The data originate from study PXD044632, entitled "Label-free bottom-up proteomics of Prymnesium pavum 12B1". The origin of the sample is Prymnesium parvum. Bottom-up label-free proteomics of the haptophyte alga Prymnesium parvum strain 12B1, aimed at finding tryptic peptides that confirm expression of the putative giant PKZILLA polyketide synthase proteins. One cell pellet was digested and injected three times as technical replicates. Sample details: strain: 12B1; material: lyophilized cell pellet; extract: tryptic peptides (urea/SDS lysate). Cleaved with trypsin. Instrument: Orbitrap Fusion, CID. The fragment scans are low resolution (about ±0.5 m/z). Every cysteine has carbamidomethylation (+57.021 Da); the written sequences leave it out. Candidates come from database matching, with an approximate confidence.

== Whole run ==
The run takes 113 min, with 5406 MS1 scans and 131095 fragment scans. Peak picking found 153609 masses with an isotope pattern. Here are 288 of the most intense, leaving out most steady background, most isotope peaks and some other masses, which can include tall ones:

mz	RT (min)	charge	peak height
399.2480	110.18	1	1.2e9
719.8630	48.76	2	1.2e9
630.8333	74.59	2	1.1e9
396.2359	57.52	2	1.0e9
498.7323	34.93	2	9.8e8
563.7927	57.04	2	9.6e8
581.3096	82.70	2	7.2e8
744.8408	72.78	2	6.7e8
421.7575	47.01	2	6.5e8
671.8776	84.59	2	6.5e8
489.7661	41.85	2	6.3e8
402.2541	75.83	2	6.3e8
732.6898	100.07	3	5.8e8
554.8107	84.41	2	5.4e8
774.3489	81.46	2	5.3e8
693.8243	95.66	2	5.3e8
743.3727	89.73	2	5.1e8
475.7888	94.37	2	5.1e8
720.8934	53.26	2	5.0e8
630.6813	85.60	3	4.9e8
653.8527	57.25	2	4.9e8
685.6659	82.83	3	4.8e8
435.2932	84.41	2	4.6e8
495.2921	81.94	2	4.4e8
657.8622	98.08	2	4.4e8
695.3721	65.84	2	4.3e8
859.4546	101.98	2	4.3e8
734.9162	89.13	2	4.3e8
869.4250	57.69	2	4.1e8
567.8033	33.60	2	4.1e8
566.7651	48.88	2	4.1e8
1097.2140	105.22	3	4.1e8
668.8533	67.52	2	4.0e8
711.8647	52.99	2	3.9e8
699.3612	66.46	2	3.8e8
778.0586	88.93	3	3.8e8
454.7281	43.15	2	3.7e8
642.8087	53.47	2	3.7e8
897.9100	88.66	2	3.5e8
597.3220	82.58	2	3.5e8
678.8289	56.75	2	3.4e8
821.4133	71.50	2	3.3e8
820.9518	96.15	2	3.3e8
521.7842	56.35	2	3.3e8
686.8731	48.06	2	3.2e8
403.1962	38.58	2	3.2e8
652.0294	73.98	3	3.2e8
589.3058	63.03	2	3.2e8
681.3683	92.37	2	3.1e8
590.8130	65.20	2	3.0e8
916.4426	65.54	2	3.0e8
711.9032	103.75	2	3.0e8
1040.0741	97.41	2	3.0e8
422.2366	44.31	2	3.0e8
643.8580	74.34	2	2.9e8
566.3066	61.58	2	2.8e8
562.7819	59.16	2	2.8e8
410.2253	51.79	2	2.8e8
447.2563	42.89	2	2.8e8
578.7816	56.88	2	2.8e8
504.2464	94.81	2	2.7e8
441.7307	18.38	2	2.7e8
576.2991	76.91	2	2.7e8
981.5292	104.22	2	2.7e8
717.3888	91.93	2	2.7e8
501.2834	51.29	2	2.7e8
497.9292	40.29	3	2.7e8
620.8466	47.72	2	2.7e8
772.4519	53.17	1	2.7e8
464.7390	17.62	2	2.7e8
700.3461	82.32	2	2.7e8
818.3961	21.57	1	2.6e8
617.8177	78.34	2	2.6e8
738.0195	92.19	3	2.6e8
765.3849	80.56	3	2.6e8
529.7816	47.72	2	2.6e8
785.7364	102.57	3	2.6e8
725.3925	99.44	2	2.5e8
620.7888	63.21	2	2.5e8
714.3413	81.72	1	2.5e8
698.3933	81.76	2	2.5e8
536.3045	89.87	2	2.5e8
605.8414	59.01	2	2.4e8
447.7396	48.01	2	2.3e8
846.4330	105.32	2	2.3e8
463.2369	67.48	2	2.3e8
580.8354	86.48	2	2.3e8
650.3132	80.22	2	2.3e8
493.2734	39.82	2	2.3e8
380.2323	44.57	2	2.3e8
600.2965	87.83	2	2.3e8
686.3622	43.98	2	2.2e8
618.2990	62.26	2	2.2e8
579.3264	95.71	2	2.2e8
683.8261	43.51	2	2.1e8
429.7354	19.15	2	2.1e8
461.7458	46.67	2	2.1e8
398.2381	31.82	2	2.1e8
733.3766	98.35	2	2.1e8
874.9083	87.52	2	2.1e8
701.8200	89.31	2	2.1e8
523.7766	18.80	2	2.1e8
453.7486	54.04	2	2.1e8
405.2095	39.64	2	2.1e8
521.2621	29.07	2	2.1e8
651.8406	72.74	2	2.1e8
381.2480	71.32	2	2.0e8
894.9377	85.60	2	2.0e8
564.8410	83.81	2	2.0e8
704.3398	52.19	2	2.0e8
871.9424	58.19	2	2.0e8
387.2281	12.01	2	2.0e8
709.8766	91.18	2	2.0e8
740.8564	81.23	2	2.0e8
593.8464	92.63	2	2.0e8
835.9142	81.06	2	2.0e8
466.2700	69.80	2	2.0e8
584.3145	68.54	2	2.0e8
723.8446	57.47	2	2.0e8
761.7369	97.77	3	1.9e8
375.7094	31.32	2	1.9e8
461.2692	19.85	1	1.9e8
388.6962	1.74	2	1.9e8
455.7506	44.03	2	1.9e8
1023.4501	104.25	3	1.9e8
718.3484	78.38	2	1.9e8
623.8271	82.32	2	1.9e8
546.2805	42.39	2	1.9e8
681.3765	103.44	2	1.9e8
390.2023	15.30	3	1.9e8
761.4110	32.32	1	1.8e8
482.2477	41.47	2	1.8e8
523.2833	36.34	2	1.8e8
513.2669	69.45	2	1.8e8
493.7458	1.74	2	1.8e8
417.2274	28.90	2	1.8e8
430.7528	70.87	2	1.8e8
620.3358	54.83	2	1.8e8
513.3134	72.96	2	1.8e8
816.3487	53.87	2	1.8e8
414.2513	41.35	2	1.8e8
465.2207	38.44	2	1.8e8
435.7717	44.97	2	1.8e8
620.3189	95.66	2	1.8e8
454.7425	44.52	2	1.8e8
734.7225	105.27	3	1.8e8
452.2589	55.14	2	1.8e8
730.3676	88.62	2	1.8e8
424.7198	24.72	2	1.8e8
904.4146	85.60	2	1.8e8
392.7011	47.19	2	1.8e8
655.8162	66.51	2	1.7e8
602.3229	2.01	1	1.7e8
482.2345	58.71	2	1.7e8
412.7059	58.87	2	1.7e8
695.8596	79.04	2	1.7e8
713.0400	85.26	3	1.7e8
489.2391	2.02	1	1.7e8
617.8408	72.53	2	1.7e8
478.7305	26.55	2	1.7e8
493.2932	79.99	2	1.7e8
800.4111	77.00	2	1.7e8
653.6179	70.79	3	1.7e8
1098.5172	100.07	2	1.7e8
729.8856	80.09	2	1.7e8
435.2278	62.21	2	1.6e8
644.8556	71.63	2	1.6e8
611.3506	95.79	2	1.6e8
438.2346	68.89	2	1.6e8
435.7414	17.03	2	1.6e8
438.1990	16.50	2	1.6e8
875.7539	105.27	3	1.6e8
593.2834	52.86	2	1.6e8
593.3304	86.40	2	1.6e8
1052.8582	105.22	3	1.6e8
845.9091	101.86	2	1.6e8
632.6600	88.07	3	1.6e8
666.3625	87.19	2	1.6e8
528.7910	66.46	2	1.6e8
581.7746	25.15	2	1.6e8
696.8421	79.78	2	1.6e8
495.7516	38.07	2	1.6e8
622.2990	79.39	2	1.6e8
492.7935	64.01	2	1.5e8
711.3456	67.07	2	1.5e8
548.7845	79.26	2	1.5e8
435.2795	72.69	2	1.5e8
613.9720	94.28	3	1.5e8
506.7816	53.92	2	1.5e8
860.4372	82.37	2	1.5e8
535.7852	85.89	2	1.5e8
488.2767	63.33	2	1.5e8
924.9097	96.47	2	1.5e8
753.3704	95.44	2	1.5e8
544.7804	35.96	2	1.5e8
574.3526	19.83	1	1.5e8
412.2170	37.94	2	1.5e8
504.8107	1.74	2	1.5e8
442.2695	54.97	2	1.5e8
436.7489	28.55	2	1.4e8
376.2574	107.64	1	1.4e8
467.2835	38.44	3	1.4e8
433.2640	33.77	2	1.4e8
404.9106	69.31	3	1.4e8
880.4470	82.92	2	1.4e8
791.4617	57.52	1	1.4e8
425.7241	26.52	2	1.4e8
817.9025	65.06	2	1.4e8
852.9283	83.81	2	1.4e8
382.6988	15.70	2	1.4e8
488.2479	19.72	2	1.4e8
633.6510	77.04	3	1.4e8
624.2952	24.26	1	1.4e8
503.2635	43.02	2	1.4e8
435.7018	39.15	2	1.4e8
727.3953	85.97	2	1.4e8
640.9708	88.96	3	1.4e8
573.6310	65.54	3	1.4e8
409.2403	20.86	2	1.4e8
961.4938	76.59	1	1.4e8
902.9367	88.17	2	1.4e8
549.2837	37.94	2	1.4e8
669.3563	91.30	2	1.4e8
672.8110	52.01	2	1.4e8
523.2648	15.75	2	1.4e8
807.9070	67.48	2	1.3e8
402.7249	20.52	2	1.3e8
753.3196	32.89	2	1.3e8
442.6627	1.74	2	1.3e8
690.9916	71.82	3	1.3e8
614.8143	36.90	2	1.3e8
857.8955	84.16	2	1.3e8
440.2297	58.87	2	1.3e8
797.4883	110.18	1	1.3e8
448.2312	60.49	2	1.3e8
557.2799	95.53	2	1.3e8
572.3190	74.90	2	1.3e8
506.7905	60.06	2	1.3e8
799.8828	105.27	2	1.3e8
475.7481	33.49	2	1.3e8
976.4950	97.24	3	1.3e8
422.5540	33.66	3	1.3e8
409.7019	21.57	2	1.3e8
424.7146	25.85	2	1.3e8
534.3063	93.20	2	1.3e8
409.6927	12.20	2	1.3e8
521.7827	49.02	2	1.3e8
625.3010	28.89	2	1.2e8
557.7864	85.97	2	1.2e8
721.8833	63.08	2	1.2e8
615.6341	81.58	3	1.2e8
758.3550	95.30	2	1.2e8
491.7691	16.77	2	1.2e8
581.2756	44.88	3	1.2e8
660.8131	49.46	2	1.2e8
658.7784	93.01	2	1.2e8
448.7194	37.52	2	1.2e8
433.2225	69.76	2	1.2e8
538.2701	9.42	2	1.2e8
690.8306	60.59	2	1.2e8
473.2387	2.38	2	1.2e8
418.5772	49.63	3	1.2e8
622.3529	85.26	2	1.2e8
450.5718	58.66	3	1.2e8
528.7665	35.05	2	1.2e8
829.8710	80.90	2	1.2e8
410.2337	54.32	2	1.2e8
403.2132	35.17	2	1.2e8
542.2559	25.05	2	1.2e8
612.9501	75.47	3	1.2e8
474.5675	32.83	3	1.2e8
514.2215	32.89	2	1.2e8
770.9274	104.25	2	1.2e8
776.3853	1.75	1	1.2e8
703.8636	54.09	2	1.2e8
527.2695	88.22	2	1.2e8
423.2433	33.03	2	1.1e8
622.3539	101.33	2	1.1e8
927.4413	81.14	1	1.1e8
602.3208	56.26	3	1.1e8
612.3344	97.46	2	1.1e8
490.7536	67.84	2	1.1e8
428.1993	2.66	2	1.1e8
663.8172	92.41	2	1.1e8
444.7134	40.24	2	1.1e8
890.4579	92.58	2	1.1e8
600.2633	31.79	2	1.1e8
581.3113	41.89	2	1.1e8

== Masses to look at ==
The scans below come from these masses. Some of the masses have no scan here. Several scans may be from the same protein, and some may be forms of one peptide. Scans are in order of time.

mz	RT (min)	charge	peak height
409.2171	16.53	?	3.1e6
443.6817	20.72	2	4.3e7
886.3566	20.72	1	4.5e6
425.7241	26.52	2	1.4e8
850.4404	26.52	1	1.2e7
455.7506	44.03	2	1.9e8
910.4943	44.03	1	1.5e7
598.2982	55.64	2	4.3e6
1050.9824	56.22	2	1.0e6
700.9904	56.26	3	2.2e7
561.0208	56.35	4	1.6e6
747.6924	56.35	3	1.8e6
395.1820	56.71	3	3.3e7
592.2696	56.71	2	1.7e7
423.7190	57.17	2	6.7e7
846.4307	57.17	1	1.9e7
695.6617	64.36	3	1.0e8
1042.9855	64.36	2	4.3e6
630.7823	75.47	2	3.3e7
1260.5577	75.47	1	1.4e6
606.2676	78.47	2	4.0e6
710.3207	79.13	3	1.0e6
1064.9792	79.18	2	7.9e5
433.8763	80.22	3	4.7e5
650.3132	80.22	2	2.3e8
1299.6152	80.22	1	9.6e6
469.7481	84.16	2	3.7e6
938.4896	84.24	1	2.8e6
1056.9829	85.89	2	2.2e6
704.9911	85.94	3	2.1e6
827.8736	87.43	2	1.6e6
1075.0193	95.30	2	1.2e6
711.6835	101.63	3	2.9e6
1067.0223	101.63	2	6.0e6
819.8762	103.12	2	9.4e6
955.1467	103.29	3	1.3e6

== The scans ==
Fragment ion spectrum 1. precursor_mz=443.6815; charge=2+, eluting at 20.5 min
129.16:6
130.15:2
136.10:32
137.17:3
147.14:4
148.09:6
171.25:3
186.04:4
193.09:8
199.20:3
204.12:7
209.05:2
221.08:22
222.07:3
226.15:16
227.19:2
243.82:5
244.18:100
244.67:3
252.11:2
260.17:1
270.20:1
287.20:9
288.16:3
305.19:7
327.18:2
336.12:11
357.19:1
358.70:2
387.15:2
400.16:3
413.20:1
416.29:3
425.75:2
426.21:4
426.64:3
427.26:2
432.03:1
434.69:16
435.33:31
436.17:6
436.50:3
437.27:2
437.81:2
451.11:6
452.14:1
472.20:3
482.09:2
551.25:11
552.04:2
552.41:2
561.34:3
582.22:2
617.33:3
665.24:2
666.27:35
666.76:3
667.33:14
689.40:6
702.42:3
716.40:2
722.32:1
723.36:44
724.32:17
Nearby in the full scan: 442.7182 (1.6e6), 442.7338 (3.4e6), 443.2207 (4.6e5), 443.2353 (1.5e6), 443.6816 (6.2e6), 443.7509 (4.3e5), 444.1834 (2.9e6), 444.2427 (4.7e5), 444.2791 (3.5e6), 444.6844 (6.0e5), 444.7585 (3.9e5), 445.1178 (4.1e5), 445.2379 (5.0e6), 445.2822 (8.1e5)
Matches:
1) YGDDMTGK (confidence 0.99)
Source protein: ferredoxin--NADP(+) reductase (AB1Y20_018307, A0AB34JQG2)
Marked peaks:
147.14: y1
204.12: y2
305.19: y3
551.25: y5
666.27: y6
723.36: y7
221.08: b2
336.12: b3
451.11: b4
582.22: b5
129.16: y1-H2O
287.20: y3-H2O
193.09: a2
434.69: prec-H2O++
452.14: b4 13C
724.32: y7 13C

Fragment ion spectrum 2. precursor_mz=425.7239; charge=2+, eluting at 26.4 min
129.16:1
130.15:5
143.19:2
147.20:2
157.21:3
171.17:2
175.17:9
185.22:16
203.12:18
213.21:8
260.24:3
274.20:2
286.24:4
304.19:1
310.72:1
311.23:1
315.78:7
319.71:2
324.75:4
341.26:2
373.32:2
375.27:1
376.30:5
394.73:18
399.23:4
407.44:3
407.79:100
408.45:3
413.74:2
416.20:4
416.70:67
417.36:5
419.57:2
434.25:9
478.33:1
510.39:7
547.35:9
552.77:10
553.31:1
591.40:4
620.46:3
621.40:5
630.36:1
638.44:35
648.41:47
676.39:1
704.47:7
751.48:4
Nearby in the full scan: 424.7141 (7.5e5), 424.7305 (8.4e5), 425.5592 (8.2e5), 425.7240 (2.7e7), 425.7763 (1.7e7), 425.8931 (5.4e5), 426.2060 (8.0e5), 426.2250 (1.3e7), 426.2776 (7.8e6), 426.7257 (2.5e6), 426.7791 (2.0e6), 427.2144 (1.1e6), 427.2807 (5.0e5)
Matches:
1) TTTLCVR (confidence 0.99)
Source protein: ferredoxin--NADP(+) reductase (AB1Y20_018307, A0AB34JQG2)
Marked peaks:
274.20: y2
434.25: y3
547.35: y4
648.41: y5
324.75: y5++
203.12: b2
676.39: b6
157.21: y1-H2O
416.20: y3-H2O
185.22: b2-H2O
286.24: b3-H2O
399.23: b4-H2O
175.17: y1 or a2
416.70: prec-H2O++

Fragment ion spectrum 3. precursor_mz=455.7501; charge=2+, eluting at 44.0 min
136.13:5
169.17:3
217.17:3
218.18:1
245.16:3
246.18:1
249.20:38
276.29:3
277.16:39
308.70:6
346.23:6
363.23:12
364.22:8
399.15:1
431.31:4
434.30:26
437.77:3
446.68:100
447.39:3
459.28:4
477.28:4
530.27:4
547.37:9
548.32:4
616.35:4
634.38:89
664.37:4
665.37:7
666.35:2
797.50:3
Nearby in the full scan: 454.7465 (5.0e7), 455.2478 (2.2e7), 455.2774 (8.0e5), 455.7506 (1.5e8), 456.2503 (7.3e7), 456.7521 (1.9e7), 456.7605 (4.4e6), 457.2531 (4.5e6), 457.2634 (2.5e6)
Matches:
1) LYSIASTR (confidence 0.99)
Source protein: ferredoxin--NADP(+) reductase (AB1Y20_018307, A0AB34JQG2)
Marked peaks:
276.29: y2
363.23: y3
434.30: y4
547.37: y5
634.38: y6
797.50: y7
277.16: b2
364.22: b3
477.28: b4
548.32: b5
616.35: y6-H2O
308.70: y6-H2O++
459.28: b4-H2O
249.20: a2
446.68: prec-H2O++
136.13: Y immonium

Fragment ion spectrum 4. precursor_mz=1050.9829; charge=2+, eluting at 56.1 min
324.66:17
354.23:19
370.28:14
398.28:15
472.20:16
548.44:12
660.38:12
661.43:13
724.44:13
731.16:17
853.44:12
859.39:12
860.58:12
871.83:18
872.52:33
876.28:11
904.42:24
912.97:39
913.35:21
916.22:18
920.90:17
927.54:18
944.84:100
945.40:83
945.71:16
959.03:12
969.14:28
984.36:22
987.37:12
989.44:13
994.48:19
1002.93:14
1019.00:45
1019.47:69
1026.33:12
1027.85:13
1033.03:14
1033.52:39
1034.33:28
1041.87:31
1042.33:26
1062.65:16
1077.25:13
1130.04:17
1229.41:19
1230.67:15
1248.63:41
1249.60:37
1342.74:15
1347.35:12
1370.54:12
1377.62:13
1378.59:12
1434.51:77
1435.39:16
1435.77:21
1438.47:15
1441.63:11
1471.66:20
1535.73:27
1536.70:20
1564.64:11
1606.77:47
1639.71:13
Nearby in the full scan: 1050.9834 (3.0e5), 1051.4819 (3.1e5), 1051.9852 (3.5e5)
Matches:
1) IVGPQATGETCDIVM(+15.99)DHGGK (confidence 0.99)
Source protein: ferredoxin--NADP(+) reductase (AB1Y20_018307, A0AB34JQG2)
Marked peaks:
398.28: y4
660.38: y6
872.52: y8
1248.63: y11
1377.62: y12
1434.51: y13
1535.73: y14
1606.77: y15
944.84: y18++
994.48: y19++
724.44: b8
853.44: b9
1342.74: b13
1441.63: b14
548.44: b6-H2O
1041.87: prec-H2O++
1249.60: y11 13C
1378.59: y12 13C
1435.39: y13 13C
1536.70: y14 13C

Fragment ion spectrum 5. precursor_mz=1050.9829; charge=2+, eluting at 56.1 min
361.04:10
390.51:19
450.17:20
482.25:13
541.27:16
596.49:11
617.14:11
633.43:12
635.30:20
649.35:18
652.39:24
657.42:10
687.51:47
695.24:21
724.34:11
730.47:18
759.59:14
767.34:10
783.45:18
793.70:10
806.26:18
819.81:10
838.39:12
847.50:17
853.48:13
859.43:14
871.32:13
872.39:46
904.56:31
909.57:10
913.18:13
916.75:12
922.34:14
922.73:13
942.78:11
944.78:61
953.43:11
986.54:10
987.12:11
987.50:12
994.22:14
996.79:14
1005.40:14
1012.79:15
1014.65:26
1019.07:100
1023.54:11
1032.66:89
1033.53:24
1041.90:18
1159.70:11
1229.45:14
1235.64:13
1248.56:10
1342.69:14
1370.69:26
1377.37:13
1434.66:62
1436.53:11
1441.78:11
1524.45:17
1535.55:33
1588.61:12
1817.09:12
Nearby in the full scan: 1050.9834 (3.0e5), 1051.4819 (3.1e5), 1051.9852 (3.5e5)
Same precursor as scan 4 and at about the same time. The peaks in common include scan 4's b13, b14, y8, y11, y12, y13, y14 and y18++.
Matches:
1) IVGPQATGETCDIVM(+15.99)DHGGK (confidence 0.99)
Source protein: ferredoxin--NADP(+) reductase (AB1Y20_018307, A0AB34JQG2)
Marked peaks:
872.39: y8
987.50: y9
1248.56: y11
1377.37: y12
1434.66: y13
1535.55: y14
944.78: y18++
724.34: b8
853.48: b9
1229.45: b12
1342.69: b13
1441.78: b14
1588.61: b15
649.35: b7-H2O
1041.90: prec-H2O++

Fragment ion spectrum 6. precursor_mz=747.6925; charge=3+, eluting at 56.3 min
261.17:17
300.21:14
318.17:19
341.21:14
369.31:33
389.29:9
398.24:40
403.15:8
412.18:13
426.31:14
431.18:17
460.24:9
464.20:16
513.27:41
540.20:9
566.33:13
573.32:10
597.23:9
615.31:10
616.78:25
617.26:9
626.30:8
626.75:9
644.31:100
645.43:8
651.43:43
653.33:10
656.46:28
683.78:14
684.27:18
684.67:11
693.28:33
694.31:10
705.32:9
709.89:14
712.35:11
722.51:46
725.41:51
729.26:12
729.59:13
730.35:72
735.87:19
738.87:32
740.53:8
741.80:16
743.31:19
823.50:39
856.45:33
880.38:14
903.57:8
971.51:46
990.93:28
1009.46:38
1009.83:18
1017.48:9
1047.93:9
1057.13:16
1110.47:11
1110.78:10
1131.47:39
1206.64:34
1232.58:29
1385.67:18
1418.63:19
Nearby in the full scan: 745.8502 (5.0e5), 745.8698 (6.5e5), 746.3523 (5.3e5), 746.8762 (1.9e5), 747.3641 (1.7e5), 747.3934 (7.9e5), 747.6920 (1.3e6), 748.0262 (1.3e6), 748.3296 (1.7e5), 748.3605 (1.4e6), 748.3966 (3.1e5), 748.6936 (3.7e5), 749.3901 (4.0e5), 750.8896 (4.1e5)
Matches:
1) RIVGPQATGETCDIVMDHGGK (confidence 0.99)
Source protein: ferredoxin--NADP(+) reductase (AB1Y20_018307, A0AB34JQG2)
Marked peaks:
261.17: y3
398.24: y4
513.27: y5
644.31: y6
743.31: y7
856.45: y8
971.51: y9
1131.47: y10
566.33: y10++
1232.58: y11
616.78: y11++
1418.63: y13
709.89: y13++
369.31: b3
426.31: b4
651.43: b6
722.51: b7
823.50: b8
880.38: b9
1009.46: b10
1110.47: b11
1385.67: b13
693.28: b13++
990.93: b18++
1047.93: b20++
626.30: y6-H2O
725.41: y7-H2O
403.15: b8-H2O++
341.21: a3
741.80: prec-H2O+++
645.43: y6 13C

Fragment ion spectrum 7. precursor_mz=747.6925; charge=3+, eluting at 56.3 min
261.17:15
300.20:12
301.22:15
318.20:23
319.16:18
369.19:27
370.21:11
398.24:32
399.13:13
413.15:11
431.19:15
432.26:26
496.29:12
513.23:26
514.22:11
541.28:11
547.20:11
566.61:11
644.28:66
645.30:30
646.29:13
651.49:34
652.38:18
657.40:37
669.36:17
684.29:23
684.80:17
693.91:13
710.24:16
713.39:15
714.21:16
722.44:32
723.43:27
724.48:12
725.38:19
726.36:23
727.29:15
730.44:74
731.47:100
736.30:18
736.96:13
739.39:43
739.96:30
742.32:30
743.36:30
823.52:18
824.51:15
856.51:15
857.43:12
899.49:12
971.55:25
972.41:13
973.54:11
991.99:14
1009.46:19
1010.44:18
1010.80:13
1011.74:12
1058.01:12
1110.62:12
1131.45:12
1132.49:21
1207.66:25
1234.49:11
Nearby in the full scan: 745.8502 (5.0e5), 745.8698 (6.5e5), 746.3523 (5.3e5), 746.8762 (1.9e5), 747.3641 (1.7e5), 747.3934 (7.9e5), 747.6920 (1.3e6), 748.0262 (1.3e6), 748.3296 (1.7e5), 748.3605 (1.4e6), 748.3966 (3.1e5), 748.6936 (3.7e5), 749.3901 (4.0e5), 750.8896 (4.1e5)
Same precursor as scan 6 and at about the same time. The peaks in common include that scan's y4, y5, y6, y7, y8, y9, y10 and y10++.
Matches:
1) RIVGPQATGETCDIVMDHGGK (confidence 0.99)
Source protein: ferredoxin--NADP(+) reductase (AB1Y20_018307, A0AB34JQG2)
Marked peaks:
261.17: y3
398.24: y4
513.23: y5
644.28: y6
743.36: y7
856.51: y8
971.55: y9
1131.45: y10
566.61: y10++
369.19: b3
651.49: b6
722.44: b7
823.52: b8
1009.46: b10
1110.62: b11
725.38: y7-H2O
726.36: y7-NH3
684.29: b13-H2O++
496.29: b10-H2O++ or y5-NH3
514.22: y5 13C
645.30: y6 13C
652.38: b6 13C
972.41: y9 13C

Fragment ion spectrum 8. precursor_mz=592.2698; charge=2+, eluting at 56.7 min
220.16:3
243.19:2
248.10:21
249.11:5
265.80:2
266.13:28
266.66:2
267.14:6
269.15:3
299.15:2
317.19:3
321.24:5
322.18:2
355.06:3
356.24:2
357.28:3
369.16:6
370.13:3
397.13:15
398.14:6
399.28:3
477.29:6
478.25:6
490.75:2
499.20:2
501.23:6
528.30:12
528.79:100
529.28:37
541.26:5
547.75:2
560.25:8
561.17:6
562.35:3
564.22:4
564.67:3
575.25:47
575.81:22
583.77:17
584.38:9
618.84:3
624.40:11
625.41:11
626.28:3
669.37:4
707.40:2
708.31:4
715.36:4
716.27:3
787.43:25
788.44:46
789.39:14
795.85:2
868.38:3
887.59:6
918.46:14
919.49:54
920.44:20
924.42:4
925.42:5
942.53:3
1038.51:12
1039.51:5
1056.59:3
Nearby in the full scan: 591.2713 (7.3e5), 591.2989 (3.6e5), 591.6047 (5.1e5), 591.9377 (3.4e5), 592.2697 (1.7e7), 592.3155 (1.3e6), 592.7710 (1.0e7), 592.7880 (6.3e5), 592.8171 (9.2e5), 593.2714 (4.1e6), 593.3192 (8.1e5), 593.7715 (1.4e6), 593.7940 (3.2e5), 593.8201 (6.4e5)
Matches:
1) GAHMYFCGLK (confidence 0.99)
Source protein: ferredoxin--NADP(+) reductase (AB1Y20_018307, A0AB34JQG2)
Marked peaks:
317.19: y3
477.29: y4
624.40: y5
787.43: y6
918.46: y7
528.30: y8++
266.13: b3
397.13: b4
560.25: b5
707.40: b6
924.42: b8
243.19: y2-NH3
299.15: y3-H2O
1038.51: y8-NH3
248.10: b3-H2O
369.16: a4
1039.51: y8-NH3 13C

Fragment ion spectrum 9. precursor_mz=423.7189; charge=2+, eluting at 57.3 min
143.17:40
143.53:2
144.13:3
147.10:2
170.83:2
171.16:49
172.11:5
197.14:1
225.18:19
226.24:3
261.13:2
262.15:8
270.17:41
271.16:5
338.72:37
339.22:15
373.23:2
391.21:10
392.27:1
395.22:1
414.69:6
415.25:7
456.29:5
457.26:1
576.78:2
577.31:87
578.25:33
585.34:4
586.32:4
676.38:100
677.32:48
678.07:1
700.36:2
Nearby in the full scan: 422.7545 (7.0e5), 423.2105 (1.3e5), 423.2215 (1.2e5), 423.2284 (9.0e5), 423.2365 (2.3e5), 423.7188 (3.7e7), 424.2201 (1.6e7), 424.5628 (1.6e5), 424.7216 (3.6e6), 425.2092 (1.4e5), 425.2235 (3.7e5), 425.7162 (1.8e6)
Matches:
1) GLVWEDK (confidence 0.99)
Source protein: ferredoxin--NADP(+) reductase (AB1Y20_018307, A0AB34JQG2)
Marked peaks:
147.10: y1
262.15: y2
391.21: y3
577.31: y4
676.38: y5
338.72: y5++
171.16: b2
270.17: b3
456.29: b4
585.34: b5
700.36: b6
143.17: a2
414.69: prec-H2O++
392.27: y3 13C
457.26: b4 13C
578.25: y4 13C
677.32: y5 13C

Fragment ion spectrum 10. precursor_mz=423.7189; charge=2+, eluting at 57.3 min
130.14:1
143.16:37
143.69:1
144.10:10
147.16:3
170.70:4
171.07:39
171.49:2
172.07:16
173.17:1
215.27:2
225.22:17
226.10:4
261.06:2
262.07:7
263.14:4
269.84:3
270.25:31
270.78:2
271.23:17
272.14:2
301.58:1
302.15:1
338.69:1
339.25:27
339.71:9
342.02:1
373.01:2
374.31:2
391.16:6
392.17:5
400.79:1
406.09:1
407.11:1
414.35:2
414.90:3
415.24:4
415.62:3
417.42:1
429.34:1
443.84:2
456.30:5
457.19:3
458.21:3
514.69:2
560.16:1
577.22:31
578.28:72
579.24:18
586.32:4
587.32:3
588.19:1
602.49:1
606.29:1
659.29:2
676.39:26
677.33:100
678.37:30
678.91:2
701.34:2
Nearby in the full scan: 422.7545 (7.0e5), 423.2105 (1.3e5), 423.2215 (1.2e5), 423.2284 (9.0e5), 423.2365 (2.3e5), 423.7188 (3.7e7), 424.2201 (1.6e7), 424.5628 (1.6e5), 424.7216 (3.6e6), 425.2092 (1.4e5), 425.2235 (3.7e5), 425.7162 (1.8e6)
The same precursor as scan 9 and at about the same time. The peaks in common include that scan's b2, b3, b4, y1, y2, y3, y4 and y5.
Matches:
1) GLVWEDK (confidence 0.98)
Source protein: ferredoxin--NADP(+) reductase (AB1Y20_018307, A0AB34JQG2)
Marked peaks:
147.16: y1
262.07: y2
391.16: y3
577.22: y4
676.39: y5
171.07: b2
270.25: b3
456.30: b4
659.29: y5-NH3
143.16: a2

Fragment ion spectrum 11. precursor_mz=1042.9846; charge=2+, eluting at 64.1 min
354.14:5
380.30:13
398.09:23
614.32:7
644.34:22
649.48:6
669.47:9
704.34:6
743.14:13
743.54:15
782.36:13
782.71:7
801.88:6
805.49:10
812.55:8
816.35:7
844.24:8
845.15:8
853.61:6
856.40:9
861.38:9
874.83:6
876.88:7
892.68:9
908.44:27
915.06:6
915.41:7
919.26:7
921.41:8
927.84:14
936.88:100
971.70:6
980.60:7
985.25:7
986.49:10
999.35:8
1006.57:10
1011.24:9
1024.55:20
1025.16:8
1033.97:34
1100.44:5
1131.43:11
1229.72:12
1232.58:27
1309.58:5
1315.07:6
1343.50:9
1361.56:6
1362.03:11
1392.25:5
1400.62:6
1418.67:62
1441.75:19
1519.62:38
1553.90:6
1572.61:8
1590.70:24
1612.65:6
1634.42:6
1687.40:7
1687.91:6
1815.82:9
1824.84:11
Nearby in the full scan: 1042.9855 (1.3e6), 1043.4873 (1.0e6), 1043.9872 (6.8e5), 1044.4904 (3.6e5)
Relative to scan 4, this peptide measures about 16.00 Da lighter. Recurring here: scan 4's b9, b14 and y4. Moved by the same mass: scan 4's y6 to 644.34, y8 to 856.40, y11 to 1232.58, y12 to 1361.56, y13 to 1418.67.
Matches:
1) IVGPQATGETCDIVMDHGGK (confidence 0.99)
Source protein: ferredoxin--NADP(+) reductase (AB1Y20_018307, A0AB34JQG2)
Marked peaks:
398.09: y4
644.34: y6
743.54: y7
856.40: y8
971.70: y9
1131.43: y10
1232.58: y11
1361.56: y12
1418.67: y13
1519.62: y14
1590.70: y15
1815.82: y17
908.44: y17++
936.88: y18++
986.49: y19++
853.61: b9
1229.72: b12
1441.75: b14
1687.91: b16
1824.84: b17
380.30: y4-H2O
1343.50: y12-H2O
1400.62: y13-H2O
649.48: b7-H2O
1572.61: b15 or y15-H2O
1033.97: prec-H2O++

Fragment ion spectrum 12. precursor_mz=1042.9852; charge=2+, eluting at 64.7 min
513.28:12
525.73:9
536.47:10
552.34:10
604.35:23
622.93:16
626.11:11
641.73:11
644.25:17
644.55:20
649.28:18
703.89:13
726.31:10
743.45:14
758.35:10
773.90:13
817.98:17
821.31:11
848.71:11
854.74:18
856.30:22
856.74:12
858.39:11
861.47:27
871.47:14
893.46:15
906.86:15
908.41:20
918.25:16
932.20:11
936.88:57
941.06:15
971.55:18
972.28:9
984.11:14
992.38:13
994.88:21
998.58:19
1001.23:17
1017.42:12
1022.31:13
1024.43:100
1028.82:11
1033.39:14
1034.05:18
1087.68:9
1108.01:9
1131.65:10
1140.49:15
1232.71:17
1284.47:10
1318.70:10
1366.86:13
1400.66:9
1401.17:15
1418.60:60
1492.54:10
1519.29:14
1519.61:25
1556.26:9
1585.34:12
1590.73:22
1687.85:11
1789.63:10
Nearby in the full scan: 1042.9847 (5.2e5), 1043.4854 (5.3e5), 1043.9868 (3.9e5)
The same precursor as scan 11. Recurring here: scan 11's y9, y10, y11, y13, y14, y15, y17++ and y18++.
Matches:
1) IVGPQATGETCDIVMDHGGK (confidence 0.99)
Source protein: ferredoxin--NADP(+) reductase (AB1Y20_018307, A0AB34JQG2)
Marked peaks:
513.28: y5
644.25: y6
743.45: y7
856.30: y8
971.55: y9
1131.65: y10
1232.71: y11
1418.60: y13
1519.61: y14
1590.73: y15
908.41: y17++
936.88: y18++
1687.85: b16
726.31: y7-NH3
1400.66: y13-H2O
649.28: b7-H2O
1034.05: prec-H2O++

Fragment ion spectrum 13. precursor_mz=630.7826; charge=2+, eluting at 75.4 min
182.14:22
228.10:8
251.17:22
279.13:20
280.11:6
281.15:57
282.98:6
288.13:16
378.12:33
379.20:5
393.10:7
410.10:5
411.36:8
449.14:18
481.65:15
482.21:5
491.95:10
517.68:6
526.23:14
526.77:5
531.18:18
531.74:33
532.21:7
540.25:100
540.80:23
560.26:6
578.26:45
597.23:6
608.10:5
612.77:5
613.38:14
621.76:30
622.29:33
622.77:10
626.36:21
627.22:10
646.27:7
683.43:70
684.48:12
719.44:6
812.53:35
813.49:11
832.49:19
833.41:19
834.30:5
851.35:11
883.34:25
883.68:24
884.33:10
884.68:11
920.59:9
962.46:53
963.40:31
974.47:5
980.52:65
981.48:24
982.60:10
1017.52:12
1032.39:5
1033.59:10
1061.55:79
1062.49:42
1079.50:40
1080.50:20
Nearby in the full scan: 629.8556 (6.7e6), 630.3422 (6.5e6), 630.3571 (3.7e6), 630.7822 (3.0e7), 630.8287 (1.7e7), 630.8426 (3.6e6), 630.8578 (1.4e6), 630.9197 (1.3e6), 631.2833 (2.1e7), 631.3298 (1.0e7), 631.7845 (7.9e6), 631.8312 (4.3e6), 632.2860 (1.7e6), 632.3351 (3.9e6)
Matches:
1) ENGQWHVEVY (confidence 0.99)
Source protein: ferredoxin--NADP(+) reductase (AB1Y20_018307, A0AB34JQG2)
Marked peaks:
182.14: y1
281.15: y2
410.10: y3
646.27: y5
832.49: y6
1017.52: y8
851.35: b7
980.52: b8
1079.50: b9
540.25: b9++
282.98: b3-H2O
411.36: b4-H2O
597.23: b5-H2O
833.41: b7-H2O
962.46: b8-H2O
1061.55: b9-H2O
621.76: prec-H2O++
963.40: b8-H2O 13C
981.48: b8 13C
1062.49: b9-H2O 13C
1080.50: b9 13C

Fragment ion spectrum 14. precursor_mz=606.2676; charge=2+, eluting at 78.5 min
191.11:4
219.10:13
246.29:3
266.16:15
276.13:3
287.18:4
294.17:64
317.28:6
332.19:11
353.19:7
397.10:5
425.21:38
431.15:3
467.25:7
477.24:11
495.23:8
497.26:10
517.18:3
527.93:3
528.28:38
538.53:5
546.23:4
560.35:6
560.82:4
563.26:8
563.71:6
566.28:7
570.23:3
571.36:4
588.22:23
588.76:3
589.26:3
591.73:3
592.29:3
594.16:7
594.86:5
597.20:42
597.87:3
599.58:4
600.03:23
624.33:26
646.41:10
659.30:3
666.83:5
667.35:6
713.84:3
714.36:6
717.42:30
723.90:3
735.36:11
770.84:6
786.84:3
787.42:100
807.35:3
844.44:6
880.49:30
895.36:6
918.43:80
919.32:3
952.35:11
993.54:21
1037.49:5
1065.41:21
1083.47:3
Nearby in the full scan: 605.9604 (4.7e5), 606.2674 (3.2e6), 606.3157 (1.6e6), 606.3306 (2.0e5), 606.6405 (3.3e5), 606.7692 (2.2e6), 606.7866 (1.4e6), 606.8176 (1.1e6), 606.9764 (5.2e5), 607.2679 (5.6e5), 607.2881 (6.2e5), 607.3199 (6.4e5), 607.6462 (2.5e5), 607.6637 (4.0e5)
Compared with scan 8, this peptide measures about 28.00 Da heavier. Recurring here: that scan's y3, y4, y5, y6, y7 and y8++. Moved by the same mass: scan 8's b3 to 294.17, b4 to 425.21, b5 to 588.22, b6 to 735.36, b8 to 952.35.
Matches:
1) (+27.99)-GAHMYFCGLK (confidence 0.85)
2) something else (confidence 0.15)
Source protein: ferredoxin--NADP(+) reductase (AB1Y20_018307, A0AB34JQG2)
Marked peaks:
317.28: y3
477.24: y4
624.33: y5
787.42: y6
918.43: y7
528.28: y8++
294.17: b3
425.21: b4
588.22: b5
735.36: b6
895.36: b7
952.35: b8
1065.41: b9
276.13: b3-H2O
570.23: b5-H2O
266.16: a3
397.10: a4
597.20: prec-H2O++
919.32: y7 13C

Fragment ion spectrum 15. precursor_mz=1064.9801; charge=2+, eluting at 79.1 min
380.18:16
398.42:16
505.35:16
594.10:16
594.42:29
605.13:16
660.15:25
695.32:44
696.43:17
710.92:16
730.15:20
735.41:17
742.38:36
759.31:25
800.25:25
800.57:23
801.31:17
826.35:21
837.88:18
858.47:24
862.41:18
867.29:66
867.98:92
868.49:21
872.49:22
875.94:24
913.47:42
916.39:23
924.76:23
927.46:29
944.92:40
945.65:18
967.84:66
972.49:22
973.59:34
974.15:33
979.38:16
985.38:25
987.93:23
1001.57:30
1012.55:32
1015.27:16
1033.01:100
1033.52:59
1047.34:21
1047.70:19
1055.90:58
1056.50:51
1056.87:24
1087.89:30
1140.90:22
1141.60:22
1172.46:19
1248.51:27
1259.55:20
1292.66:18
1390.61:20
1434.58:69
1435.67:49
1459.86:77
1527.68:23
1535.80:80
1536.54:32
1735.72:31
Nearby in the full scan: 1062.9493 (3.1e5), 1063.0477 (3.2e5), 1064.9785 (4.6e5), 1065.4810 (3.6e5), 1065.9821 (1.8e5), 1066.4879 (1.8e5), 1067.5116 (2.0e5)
Against scan 4, the neutral mass is about 27.99 Da heavier. Recurring here: scan 4's y6, y8, y11, y13, y14 and y18++.
Matches:
1) (+27.99)-IVGPQATGETCDIVM(+15.99)DHGGK (confidence 0.85)
2) something else (confidence 0.15)
Source protein: ferredoxin--NADP(+) reductase (AB1Y20_018307, A0AB34JQG2)
Marked peaks:
660.15: y6
759.31: y7
872.49: y8
1248.51: y11
1434.58: y13
1535.80: y14
867.98: y16++
916.39: y17++
944.92: y18++
594.42: b6
695.32: b7
380.18: y4-H2O
985.38: y19-H2O++
505.35: b5-H2O
735.41: b8-NH3
1055.90: prec-H2O++
696.43: b7 13C
1435.67: y13 13C

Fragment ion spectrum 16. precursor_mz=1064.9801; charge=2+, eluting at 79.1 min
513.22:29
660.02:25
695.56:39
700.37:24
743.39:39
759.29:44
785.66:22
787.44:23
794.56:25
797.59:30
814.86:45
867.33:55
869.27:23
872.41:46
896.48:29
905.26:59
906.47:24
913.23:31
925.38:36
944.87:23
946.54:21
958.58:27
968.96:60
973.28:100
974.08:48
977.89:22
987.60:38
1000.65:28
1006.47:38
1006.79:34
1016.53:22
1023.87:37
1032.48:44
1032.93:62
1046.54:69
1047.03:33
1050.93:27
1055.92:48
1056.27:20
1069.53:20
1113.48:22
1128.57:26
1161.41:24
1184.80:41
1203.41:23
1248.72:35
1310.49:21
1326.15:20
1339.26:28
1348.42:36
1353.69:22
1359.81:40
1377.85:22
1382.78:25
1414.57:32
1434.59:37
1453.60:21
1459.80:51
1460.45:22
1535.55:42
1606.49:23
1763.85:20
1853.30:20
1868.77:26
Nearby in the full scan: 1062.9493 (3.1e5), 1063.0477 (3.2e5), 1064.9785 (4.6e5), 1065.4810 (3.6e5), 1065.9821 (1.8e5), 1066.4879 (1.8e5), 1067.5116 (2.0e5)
The same precursor as scan 15 and at about the same time. The peaks in common include scan 15's b7, y7, y8, y11, y13, y14 and y18++.
Matches:
1) (+27.99)-IVGPQATGETCDIVM(+15.99)DHGGK (confidence 0.75)
2) something else (confidence 0.25)
Source protein: ferredoxin--NADP(+) reductase (AB1Y20_018307, A0AB34JQG2), if the peptide is right
Marked peaks:
513.22: y5
759.29: y7
872.41: y8
987.60: y9
1248.72: y11
1434.59: y13
1535.55: y14
1606.49: y15
944.87: y18++
695.56: b7
1868.77: b17
1353.69: b13-NH3
1055.92: prec-H2O++

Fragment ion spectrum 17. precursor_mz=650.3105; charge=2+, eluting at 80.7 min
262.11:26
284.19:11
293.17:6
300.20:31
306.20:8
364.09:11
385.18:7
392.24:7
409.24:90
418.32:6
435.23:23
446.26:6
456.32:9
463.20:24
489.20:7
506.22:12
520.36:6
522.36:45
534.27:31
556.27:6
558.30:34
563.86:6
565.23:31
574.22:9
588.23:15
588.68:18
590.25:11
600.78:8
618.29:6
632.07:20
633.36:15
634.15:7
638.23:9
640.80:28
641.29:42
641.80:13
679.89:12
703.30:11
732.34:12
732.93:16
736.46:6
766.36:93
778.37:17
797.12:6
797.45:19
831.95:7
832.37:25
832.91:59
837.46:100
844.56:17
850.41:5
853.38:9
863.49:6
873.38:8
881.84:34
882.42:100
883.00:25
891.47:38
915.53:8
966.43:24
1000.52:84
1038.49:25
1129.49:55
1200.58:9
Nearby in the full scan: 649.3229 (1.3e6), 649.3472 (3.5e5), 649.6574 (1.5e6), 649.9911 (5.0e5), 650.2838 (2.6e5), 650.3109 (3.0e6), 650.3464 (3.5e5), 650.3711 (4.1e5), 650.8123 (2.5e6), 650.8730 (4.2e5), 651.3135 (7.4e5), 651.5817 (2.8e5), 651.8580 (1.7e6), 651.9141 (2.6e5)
Matches:
1) VAEYADEIFSR (confidence 0.99)
Source protein: ferredoxin--NADP(+) reductase (AB1Y20_018307, A0AB34JQG2)
Marked peaks:
262.11: y2
409.24: y3
522.36: y4
766.36: y6
837.46: y7
1000.52: y8
1129.49: y9
565.23: y9++
1200.58: y10
600.78: y10++
300.20: b3
463.20: b4
534.27: b5
778.37: b7
891.47: b8
1038.49: b9
392.24: y3-NH3
633.36: y5-H2O
556.27: y9-H2O++
446.26: b4-NH3
873.38: b8-H2O
435.23: a4
863.49: a8
641.29: prec-H2O++

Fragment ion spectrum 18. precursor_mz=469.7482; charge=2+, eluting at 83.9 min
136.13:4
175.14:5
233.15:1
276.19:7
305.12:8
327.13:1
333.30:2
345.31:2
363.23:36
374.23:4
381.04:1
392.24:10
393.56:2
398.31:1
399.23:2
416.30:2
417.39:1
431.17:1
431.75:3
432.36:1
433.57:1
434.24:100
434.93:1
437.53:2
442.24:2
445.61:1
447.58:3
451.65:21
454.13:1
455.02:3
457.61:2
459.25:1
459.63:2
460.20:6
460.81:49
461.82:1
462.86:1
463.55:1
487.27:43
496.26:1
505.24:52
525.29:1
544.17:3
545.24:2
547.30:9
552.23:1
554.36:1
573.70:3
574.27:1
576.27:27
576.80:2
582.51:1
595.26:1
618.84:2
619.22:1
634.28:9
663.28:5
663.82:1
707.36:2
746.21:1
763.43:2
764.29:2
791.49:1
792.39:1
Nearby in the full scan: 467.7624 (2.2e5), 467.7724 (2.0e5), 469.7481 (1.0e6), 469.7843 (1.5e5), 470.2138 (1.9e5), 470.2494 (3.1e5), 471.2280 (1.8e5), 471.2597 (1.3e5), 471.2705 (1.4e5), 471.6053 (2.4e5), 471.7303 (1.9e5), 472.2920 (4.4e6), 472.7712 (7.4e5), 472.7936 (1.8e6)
Relative to scan 3, this peptide measures about 28.00 Da heavier. Recurring here: scan 3's y2, y3, y4, y5 and y6. Shifted by that mass: that scan's b2 to 305.12, b3 to 392.24, b4 to 505.24, b5 to 576.27.
Matches:
1) (+27.99)-LYSIASTR (confidence 0.90)
Source protein: ferredoxin--NADP(+) reductase (AB1Y20_018307, A0AB34JQG2)
Marked peaks:
175.14: y1
276.19: y2
363.23: y3
434.24: y4
547.30: y5
634.28: y6
305.12: b2
392.24: b3
505.24: b4
576.27: b5
663.28: b6
764.29: b7
374.23: b3-H2O
487.27: b4-H2O
460.81: prec-H2O++
136.13: Y immonium

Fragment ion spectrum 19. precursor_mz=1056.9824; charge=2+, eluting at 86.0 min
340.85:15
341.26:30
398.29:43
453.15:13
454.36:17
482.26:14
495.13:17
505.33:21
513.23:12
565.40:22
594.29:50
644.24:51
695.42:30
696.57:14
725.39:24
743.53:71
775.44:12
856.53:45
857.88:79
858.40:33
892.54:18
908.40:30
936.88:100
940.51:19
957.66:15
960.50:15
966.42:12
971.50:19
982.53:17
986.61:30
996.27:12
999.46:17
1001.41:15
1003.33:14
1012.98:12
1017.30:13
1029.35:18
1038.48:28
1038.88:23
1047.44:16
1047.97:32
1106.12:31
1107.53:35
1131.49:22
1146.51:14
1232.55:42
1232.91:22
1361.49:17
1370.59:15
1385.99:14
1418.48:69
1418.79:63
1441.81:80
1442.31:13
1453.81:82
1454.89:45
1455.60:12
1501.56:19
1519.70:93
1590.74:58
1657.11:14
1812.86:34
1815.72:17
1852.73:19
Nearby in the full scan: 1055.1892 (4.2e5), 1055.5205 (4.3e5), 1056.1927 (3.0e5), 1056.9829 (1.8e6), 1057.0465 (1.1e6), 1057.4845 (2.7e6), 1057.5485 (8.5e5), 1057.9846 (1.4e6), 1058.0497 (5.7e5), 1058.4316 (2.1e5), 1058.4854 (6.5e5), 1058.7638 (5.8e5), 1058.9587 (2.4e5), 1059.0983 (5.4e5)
Against scan 15, this peptide measures about 16.00 Da lighter. Recurring here: that scan's b6 and b7. Shifted by that mass: scan 15's y6 to 644.24, y7 to 743.53, y8 to 856.53, y11 to 1232.55, y13 to 1418.48.
Matches:
1) (+27.99)-IVGPQATGETCDIVMDHGGK (confidence 0.90)
Source protein: ferredoxin--NADP(+) reductase (AB1Y20_018307, A0AB34JQG2)
Marked peaks:
398.29: y4
513.23: y5
644.24: y6
743.53: y7
856.53: y8
971.50: y9
1131.49: y10
1232.55: y11
1361.49: y12
1418.48: y13
1519.70: y14
1590.74: y15
1815.72: y17
908.40: y17++
936.88: y18++
986.61: y19++
594.29: b6
695.42: b7
982.53: b10
1370.59: b13
1852.73: b17
725.39: y7-H2O
505.33: b5-H2O
1047.97: prec-H2O++
696.57: b7 13C

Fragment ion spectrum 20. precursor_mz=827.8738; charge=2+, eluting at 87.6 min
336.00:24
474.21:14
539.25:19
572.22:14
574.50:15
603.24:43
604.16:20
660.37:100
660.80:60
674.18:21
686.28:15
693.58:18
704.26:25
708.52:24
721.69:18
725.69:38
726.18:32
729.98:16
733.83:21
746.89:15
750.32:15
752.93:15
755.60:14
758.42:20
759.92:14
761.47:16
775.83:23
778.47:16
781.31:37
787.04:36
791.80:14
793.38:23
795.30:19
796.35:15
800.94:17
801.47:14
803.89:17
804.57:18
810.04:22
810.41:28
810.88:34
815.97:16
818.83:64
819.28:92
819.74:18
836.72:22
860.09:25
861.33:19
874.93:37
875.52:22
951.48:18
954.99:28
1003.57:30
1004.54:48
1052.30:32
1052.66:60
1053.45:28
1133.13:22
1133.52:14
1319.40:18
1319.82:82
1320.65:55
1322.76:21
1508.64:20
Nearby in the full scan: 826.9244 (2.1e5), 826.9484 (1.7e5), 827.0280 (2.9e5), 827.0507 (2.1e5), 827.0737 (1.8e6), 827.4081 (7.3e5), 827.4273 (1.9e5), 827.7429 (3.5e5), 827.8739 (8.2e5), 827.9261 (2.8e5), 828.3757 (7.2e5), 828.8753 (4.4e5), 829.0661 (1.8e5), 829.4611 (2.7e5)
Matches:
1) GMM(+15.99)PGITDM(+15.99)LQDVSK (confidence 0.50)
2) GM(+15.99)MPGITDM(+15.99)LQDVSK (confidence 0.45)
Positional isomers that this scan does not fully resolve.
Source protein: ferredoxin--NADP(+) reductase (AB1Y20_018307, A0AB34JQG2)
Marked peaks (best match):
951.48: y8
1052.66: y9
1319.82: y12
660.37: y12++
733.83: y13++
336.00: b3
603.24: b6
704.26: b7
1508.64: b14
686.28: b7-H2O
818.83: prec-H2O++
604.16: b6 13C
1320.65: y12 13C

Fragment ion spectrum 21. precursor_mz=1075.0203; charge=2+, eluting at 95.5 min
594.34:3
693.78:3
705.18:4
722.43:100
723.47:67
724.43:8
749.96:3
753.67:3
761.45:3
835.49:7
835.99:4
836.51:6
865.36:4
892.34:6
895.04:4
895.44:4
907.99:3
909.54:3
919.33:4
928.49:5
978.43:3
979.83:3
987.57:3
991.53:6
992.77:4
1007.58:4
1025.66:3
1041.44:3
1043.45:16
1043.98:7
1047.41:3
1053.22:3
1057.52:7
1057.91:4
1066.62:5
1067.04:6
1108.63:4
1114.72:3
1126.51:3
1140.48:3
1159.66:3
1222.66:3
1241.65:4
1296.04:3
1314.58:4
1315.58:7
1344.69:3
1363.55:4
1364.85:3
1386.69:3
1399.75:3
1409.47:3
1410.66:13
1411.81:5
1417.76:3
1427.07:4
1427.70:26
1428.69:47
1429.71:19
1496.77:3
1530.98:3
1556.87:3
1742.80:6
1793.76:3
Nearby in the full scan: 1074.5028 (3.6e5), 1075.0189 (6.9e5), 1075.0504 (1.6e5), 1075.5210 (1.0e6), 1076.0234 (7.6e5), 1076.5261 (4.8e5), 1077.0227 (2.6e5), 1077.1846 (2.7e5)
Matches:
1) M(+15.99)PYWEGQSYGVIPPGINPK (confidence 0.90)
Source protein: ferredoxin--NADP(+) reductase (AB1Y20_018307, A0AB34JQG2)
Marked peaks:
722.43: y7
835.49: y8
991.53: y10
1241.65: y12
594.34: b4
1314.58: b11
1427.70: b12
978.43: b8-NH3
1140.48: b9-H2O
1410.66: b12-NH3
1411.81: b12-NH3 13C

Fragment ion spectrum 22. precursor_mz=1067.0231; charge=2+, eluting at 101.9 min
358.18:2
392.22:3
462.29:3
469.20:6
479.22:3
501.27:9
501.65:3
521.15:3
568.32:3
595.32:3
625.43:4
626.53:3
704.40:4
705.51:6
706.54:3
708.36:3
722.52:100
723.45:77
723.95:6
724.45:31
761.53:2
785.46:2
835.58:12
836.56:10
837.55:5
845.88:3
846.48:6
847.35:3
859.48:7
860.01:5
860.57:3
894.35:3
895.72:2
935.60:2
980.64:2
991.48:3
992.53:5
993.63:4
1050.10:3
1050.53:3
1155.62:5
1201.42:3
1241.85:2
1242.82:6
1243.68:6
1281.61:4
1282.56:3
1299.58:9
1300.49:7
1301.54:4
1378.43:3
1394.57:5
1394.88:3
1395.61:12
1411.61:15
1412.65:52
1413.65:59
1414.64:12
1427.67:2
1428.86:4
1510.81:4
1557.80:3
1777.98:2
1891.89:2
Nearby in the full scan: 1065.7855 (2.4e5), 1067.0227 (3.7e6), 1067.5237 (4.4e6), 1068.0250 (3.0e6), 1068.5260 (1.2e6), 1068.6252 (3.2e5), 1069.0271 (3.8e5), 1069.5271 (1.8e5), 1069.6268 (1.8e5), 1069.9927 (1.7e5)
Relative to scan 21, the neutral mass is about 15.99 Da lighter. Recurring here: scan 21's y7, y8 and y12. Moved by the same mass: that scan's b12 to 1411.61.
Matches:
1) MPYWEGQSYGVIPPGINPK (confidence 0.90)
Source protein: ferredoxin--NADP(+) reductase (AB1Y20_018307, A0AB34JQG2)
Marked peaks:
358.18: y3
625.43: y6
722.52: y7
835.58: y8
1241.85: y12
392.22: b3
1411.61: b12
704.40: y7-H2O
1281.61: b11-NH3
1394.57: b12-NH3
1282.56: b11-NH3 13C

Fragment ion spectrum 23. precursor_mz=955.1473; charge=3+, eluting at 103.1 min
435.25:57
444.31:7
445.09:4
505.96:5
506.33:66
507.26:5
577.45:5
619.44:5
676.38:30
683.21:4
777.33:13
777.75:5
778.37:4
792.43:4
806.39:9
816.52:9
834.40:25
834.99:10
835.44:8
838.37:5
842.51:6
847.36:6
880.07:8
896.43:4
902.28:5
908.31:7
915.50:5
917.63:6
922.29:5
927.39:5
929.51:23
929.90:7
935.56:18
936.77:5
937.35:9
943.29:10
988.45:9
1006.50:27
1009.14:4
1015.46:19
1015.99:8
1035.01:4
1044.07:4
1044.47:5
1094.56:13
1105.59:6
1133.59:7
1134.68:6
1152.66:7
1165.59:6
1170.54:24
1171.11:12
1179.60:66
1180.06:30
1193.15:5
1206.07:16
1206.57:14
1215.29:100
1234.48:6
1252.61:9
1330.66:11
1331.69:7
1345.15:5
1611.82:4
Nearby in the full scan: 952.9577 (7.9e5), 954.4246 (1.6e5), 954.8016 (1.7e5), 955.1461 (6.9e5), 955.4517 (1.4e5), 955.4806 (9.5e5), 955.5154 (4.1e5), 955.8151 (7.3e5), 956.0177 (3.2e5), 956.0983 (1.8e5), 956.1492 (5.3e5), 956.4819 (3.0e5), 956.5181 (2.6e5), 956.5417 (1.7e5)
Matches:
1) VMLM(+15.99)PEKDPNVDLIM(+15.99)VATGTGIAPYR (confidence 0.55)
2) VM(+15.99)LMPEKDPNVDLIM(+15.99)VATGTGIAPYR (confidence 0.35)
3) VM(+15.99)LM(+15.99)PEKDPNVDLIMVATGTGIAPYR (confidence 0.05)
Positional isomers that this scan does not fully resolve.
Source protein: ferredoxin--NADP(+) reductase (AB1Y20_018307, A0AB34JQG2)
Marked peaks (best match):
435.25: y3
506.33: y4
619.44: y5
676.38: y6
777.33: y7
834.40: y8
935.56: y9
1006.50: y10
1105.59: y11
1252.61: y12
1611.82: b14
806.39: b14++
880.07: b15++
929.51: b16++
1015.46: b18++
1044.07: b19++
1094.56: b20++
1179.60: b22++
1215.29: b23++
1345.15: b25++
988.45: y10-H2O
1035.01: b19-H2O++
1170.54: b22-H2O++
1206.07: b23-H2O++
507.26: y4 13C

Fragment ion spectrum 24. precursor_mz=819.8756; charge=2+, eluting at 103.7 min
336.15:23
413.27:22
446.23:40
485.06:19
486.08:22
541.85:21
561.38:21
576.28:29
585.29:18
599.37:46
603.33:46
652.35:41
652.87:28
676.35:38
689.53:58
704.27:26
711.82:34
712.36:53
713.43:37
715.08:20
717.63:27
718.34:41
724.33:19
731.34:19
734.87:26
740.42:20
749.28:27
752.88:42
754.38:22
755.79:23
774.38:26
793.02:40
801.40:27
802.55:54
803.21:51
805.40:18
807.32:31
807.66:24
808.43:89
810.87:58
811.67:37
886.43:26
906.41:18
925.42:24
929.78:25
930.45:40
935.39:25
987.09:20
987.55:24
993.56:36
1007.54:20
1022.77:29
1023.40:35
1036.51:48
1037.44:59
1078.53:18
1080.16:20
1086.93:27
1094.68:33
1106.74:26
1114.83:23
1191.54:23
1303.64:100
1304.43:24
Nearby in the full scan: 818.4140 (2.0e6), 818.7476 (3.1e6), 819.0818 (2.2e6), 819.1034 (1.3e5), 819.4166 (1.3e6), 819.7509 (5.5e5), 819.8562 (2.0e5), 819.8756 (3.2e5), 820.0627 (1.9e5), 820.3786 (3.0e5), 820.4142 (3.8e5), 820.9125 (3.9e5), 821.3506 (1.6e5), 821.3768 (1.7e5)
Matches:
1) GM(+15.99)MPGITDMLQDVSK (confidence 0.75)
2) GMM(+15.99)PGITDMLQDVSK (confidence 0.20)
Positional isomers that this scan does not fully resolve.
Source protein: ferredoxin--NADP(+) reductase (AB1Y20_018307, A0AB34JQG2)
Marked peaks (best match):
576.28: y5
689.53: y6
935.39: y8
1036.51: y9
1303.64: y12
652.35: y12++
718.34: y13++
336.15: b3
603.33: b6
704.27: b7
1191.54: b11
585.29: b6-H2O
801.40: b8-H2O
810.87: prec-H2O++

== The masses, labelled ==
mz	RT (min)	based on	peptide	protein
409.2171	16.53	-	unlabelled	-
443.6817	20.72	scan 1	YGDDMTGK	ferredoxin--NADP(+) reductase (A0AB34JQG2)
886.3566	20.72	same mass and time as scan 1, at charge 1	YGDDMTGK	ferredoxin--NADP(+) reductase (A0AB34JQG2)
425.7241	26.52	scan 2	TTTLCVR	ferredoxin--NADP(+) reductase (A0AB34JQG2)
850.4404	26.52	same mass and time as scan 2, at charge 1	TTTLCVR	ferredoxin--NADP(+) reductase (A0AB34JQG2)
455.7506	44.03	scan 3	LYSIASTR	ferredoxin--NADP(+) reductase (A0AB34JQG2)
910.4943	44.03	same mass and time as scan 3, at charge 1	LYSIASTR	ferredoxin--NADP(+) reductase (A0AB34JQG2)
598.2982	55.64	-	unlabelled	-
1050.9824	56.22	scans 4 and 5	IVGPQATGETCDIVM(+15.99)DHGGK	ferredoxin--NADP(+) reductase (A0AB34JQG2)
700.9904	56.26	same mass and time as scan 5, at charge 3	IVGPQATGETCDIVM(+15.99)DHGGK	ferredoxin--NADP(+) reductase (A0AB34JQG2)
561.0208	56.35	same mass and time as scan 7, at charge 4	RIVGPQATGETCDIVMDHGGK	ferredoxin--NADP(+) reductase (A0AB34JQG2)
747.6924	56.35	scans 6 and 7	RIVGPQATGETCDIVMDHGGK	ferredoxin--NADP(+) reductase (A0AB34JQG2)
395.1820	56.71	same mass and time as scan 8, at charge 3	GAHMYFCGLK	ferredoxin--NADP(+) reductase (A0AB34JQG2)
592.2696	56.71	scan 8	GAHMYFCGLK	ferredoxin--NADP(+) reductase (A0AB34JQG2)
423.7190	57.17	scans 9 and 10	GLVWEDK	ferredoxin--NADP(+) reductase (A0AB34JQG2)
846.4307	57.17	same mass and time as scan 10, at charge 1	GLVWEDK	ferredoxin--NADP(+) reductase (A0AB34JQG2)
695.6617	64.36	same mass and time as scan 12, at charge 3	IVGPQATGETCDIVMDHGGK	ferredoxin--NADP(+) reductase (A0AB34JQG2)
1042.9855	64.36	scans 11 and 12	IVGPQATGETCDIVMDHGGK	ferredoxin--NADP(+) reductase (A0AB34JQG2)
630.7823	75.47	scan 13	ENGQWHVEVY	ferredoxin--NADP(+) reductase (A0AB34JQG2)
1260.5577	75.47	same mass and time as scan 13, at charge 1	ENGQWHVEVY	ferredoxin--NADP(+) reductase (A0AB34JQG2)
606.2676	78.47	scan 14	(+27.99)-GAHMYFCGLK	ferredoxin--NADP(+) reductase (A0AB34JQG2)
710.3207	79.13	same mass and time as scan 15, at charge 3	(+27.99)-IVGPQATGETCDIVM(+15.99)DHGGK	ferredoxin--NADP(+) reductase (A0AB34JQG2)
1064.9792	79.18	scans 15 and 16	(+27.99)-IVGPQATGETCDIVM(+15.99)DHGGK	ferredoxin--NADP(+) reductase (A0AB34JQG2)
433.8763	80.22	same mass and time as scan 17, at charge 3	VAEYADEIFSR	ferredoxin--NADP(+) reductase (A0AB34JQG2)
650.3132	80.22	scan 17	VAEYADEIFSR	ferredoxin--NADP(+) reductase (A0AB34JQG2)
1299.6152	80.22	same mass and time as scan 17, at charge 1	VAEYADEIFSR	ferredoxin--NADP(+) reductase (A0AB34JQG2)
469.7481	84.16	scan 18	(+27.99)-LYSIASTR	ferredoxin--NADP(+) reductase (A0AB34JQG2)
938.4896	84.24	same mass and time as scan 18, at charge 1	(+27.99)-LYSIASTR	ferredoxin--NADP(+) reductase (A0AB34JQG2)
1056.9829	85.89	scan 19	(+27.99)-IVGPQATGETCDIVMDHGGK	ferredoxin--NADP(+) reductase (A0AB34JQG2)
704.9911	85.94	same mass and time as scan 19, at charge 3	(+27.99)-IVGPQATGETCDIVMDHGGK	ferredoxin--NADP(+) reductase (A0AB34JQG2)
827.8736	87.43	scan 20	GMM(+15.99)PGITDM(+15.99)LQDVSK (site uncertain)	ferredoxin--NADP(+) reductase (A0AB34JQG2)
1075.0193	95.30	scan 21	M(+15.99)PYWEGQSYGVIPPGINPK	ferredoxin--NADP(+) reductase (A0AB34JQG2)
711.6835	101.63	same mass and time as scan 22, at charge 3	MPYWEGQSYGVIPPGINPK	ferredoxin--NADP(+) reductase (A0AB34JQG2)
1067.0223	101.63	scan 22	MPYWEGQSYGVIPPGINPK	ferredoxin--NADP(+) reductase (A0AB34JQG2)
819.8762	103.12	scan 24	GM(+15.99)MPGITDMLQDVSK (site uncertain)	ferredoxin--NADP(+) reductase (A0AB34JQG2)
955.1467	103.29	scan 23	VMLM(+15.99)PEKDPNVDLIM(+15.99)VATGTGIAPYR (site uncertain)	ferredoxin--NADP(+) reductase (A0AB34JQG2)

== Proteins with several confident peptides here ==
- Scans 1, 2, 3, 4, 5, 6, 7, 8, 9, 10, 11, 12, 13, 14, 15, 17, 18, 19, 20, 21, 22, 23 and 24: 12 peptides of ferredoxin--NADP(+) reductase (AB1Y20_018307, A0AB34JQG2). These scans cover residues 87-126, 135-157, 199-224, 298-308, 312-336, 339-345 and 351-360 of its 360 residues. Scan 16 may belong here too.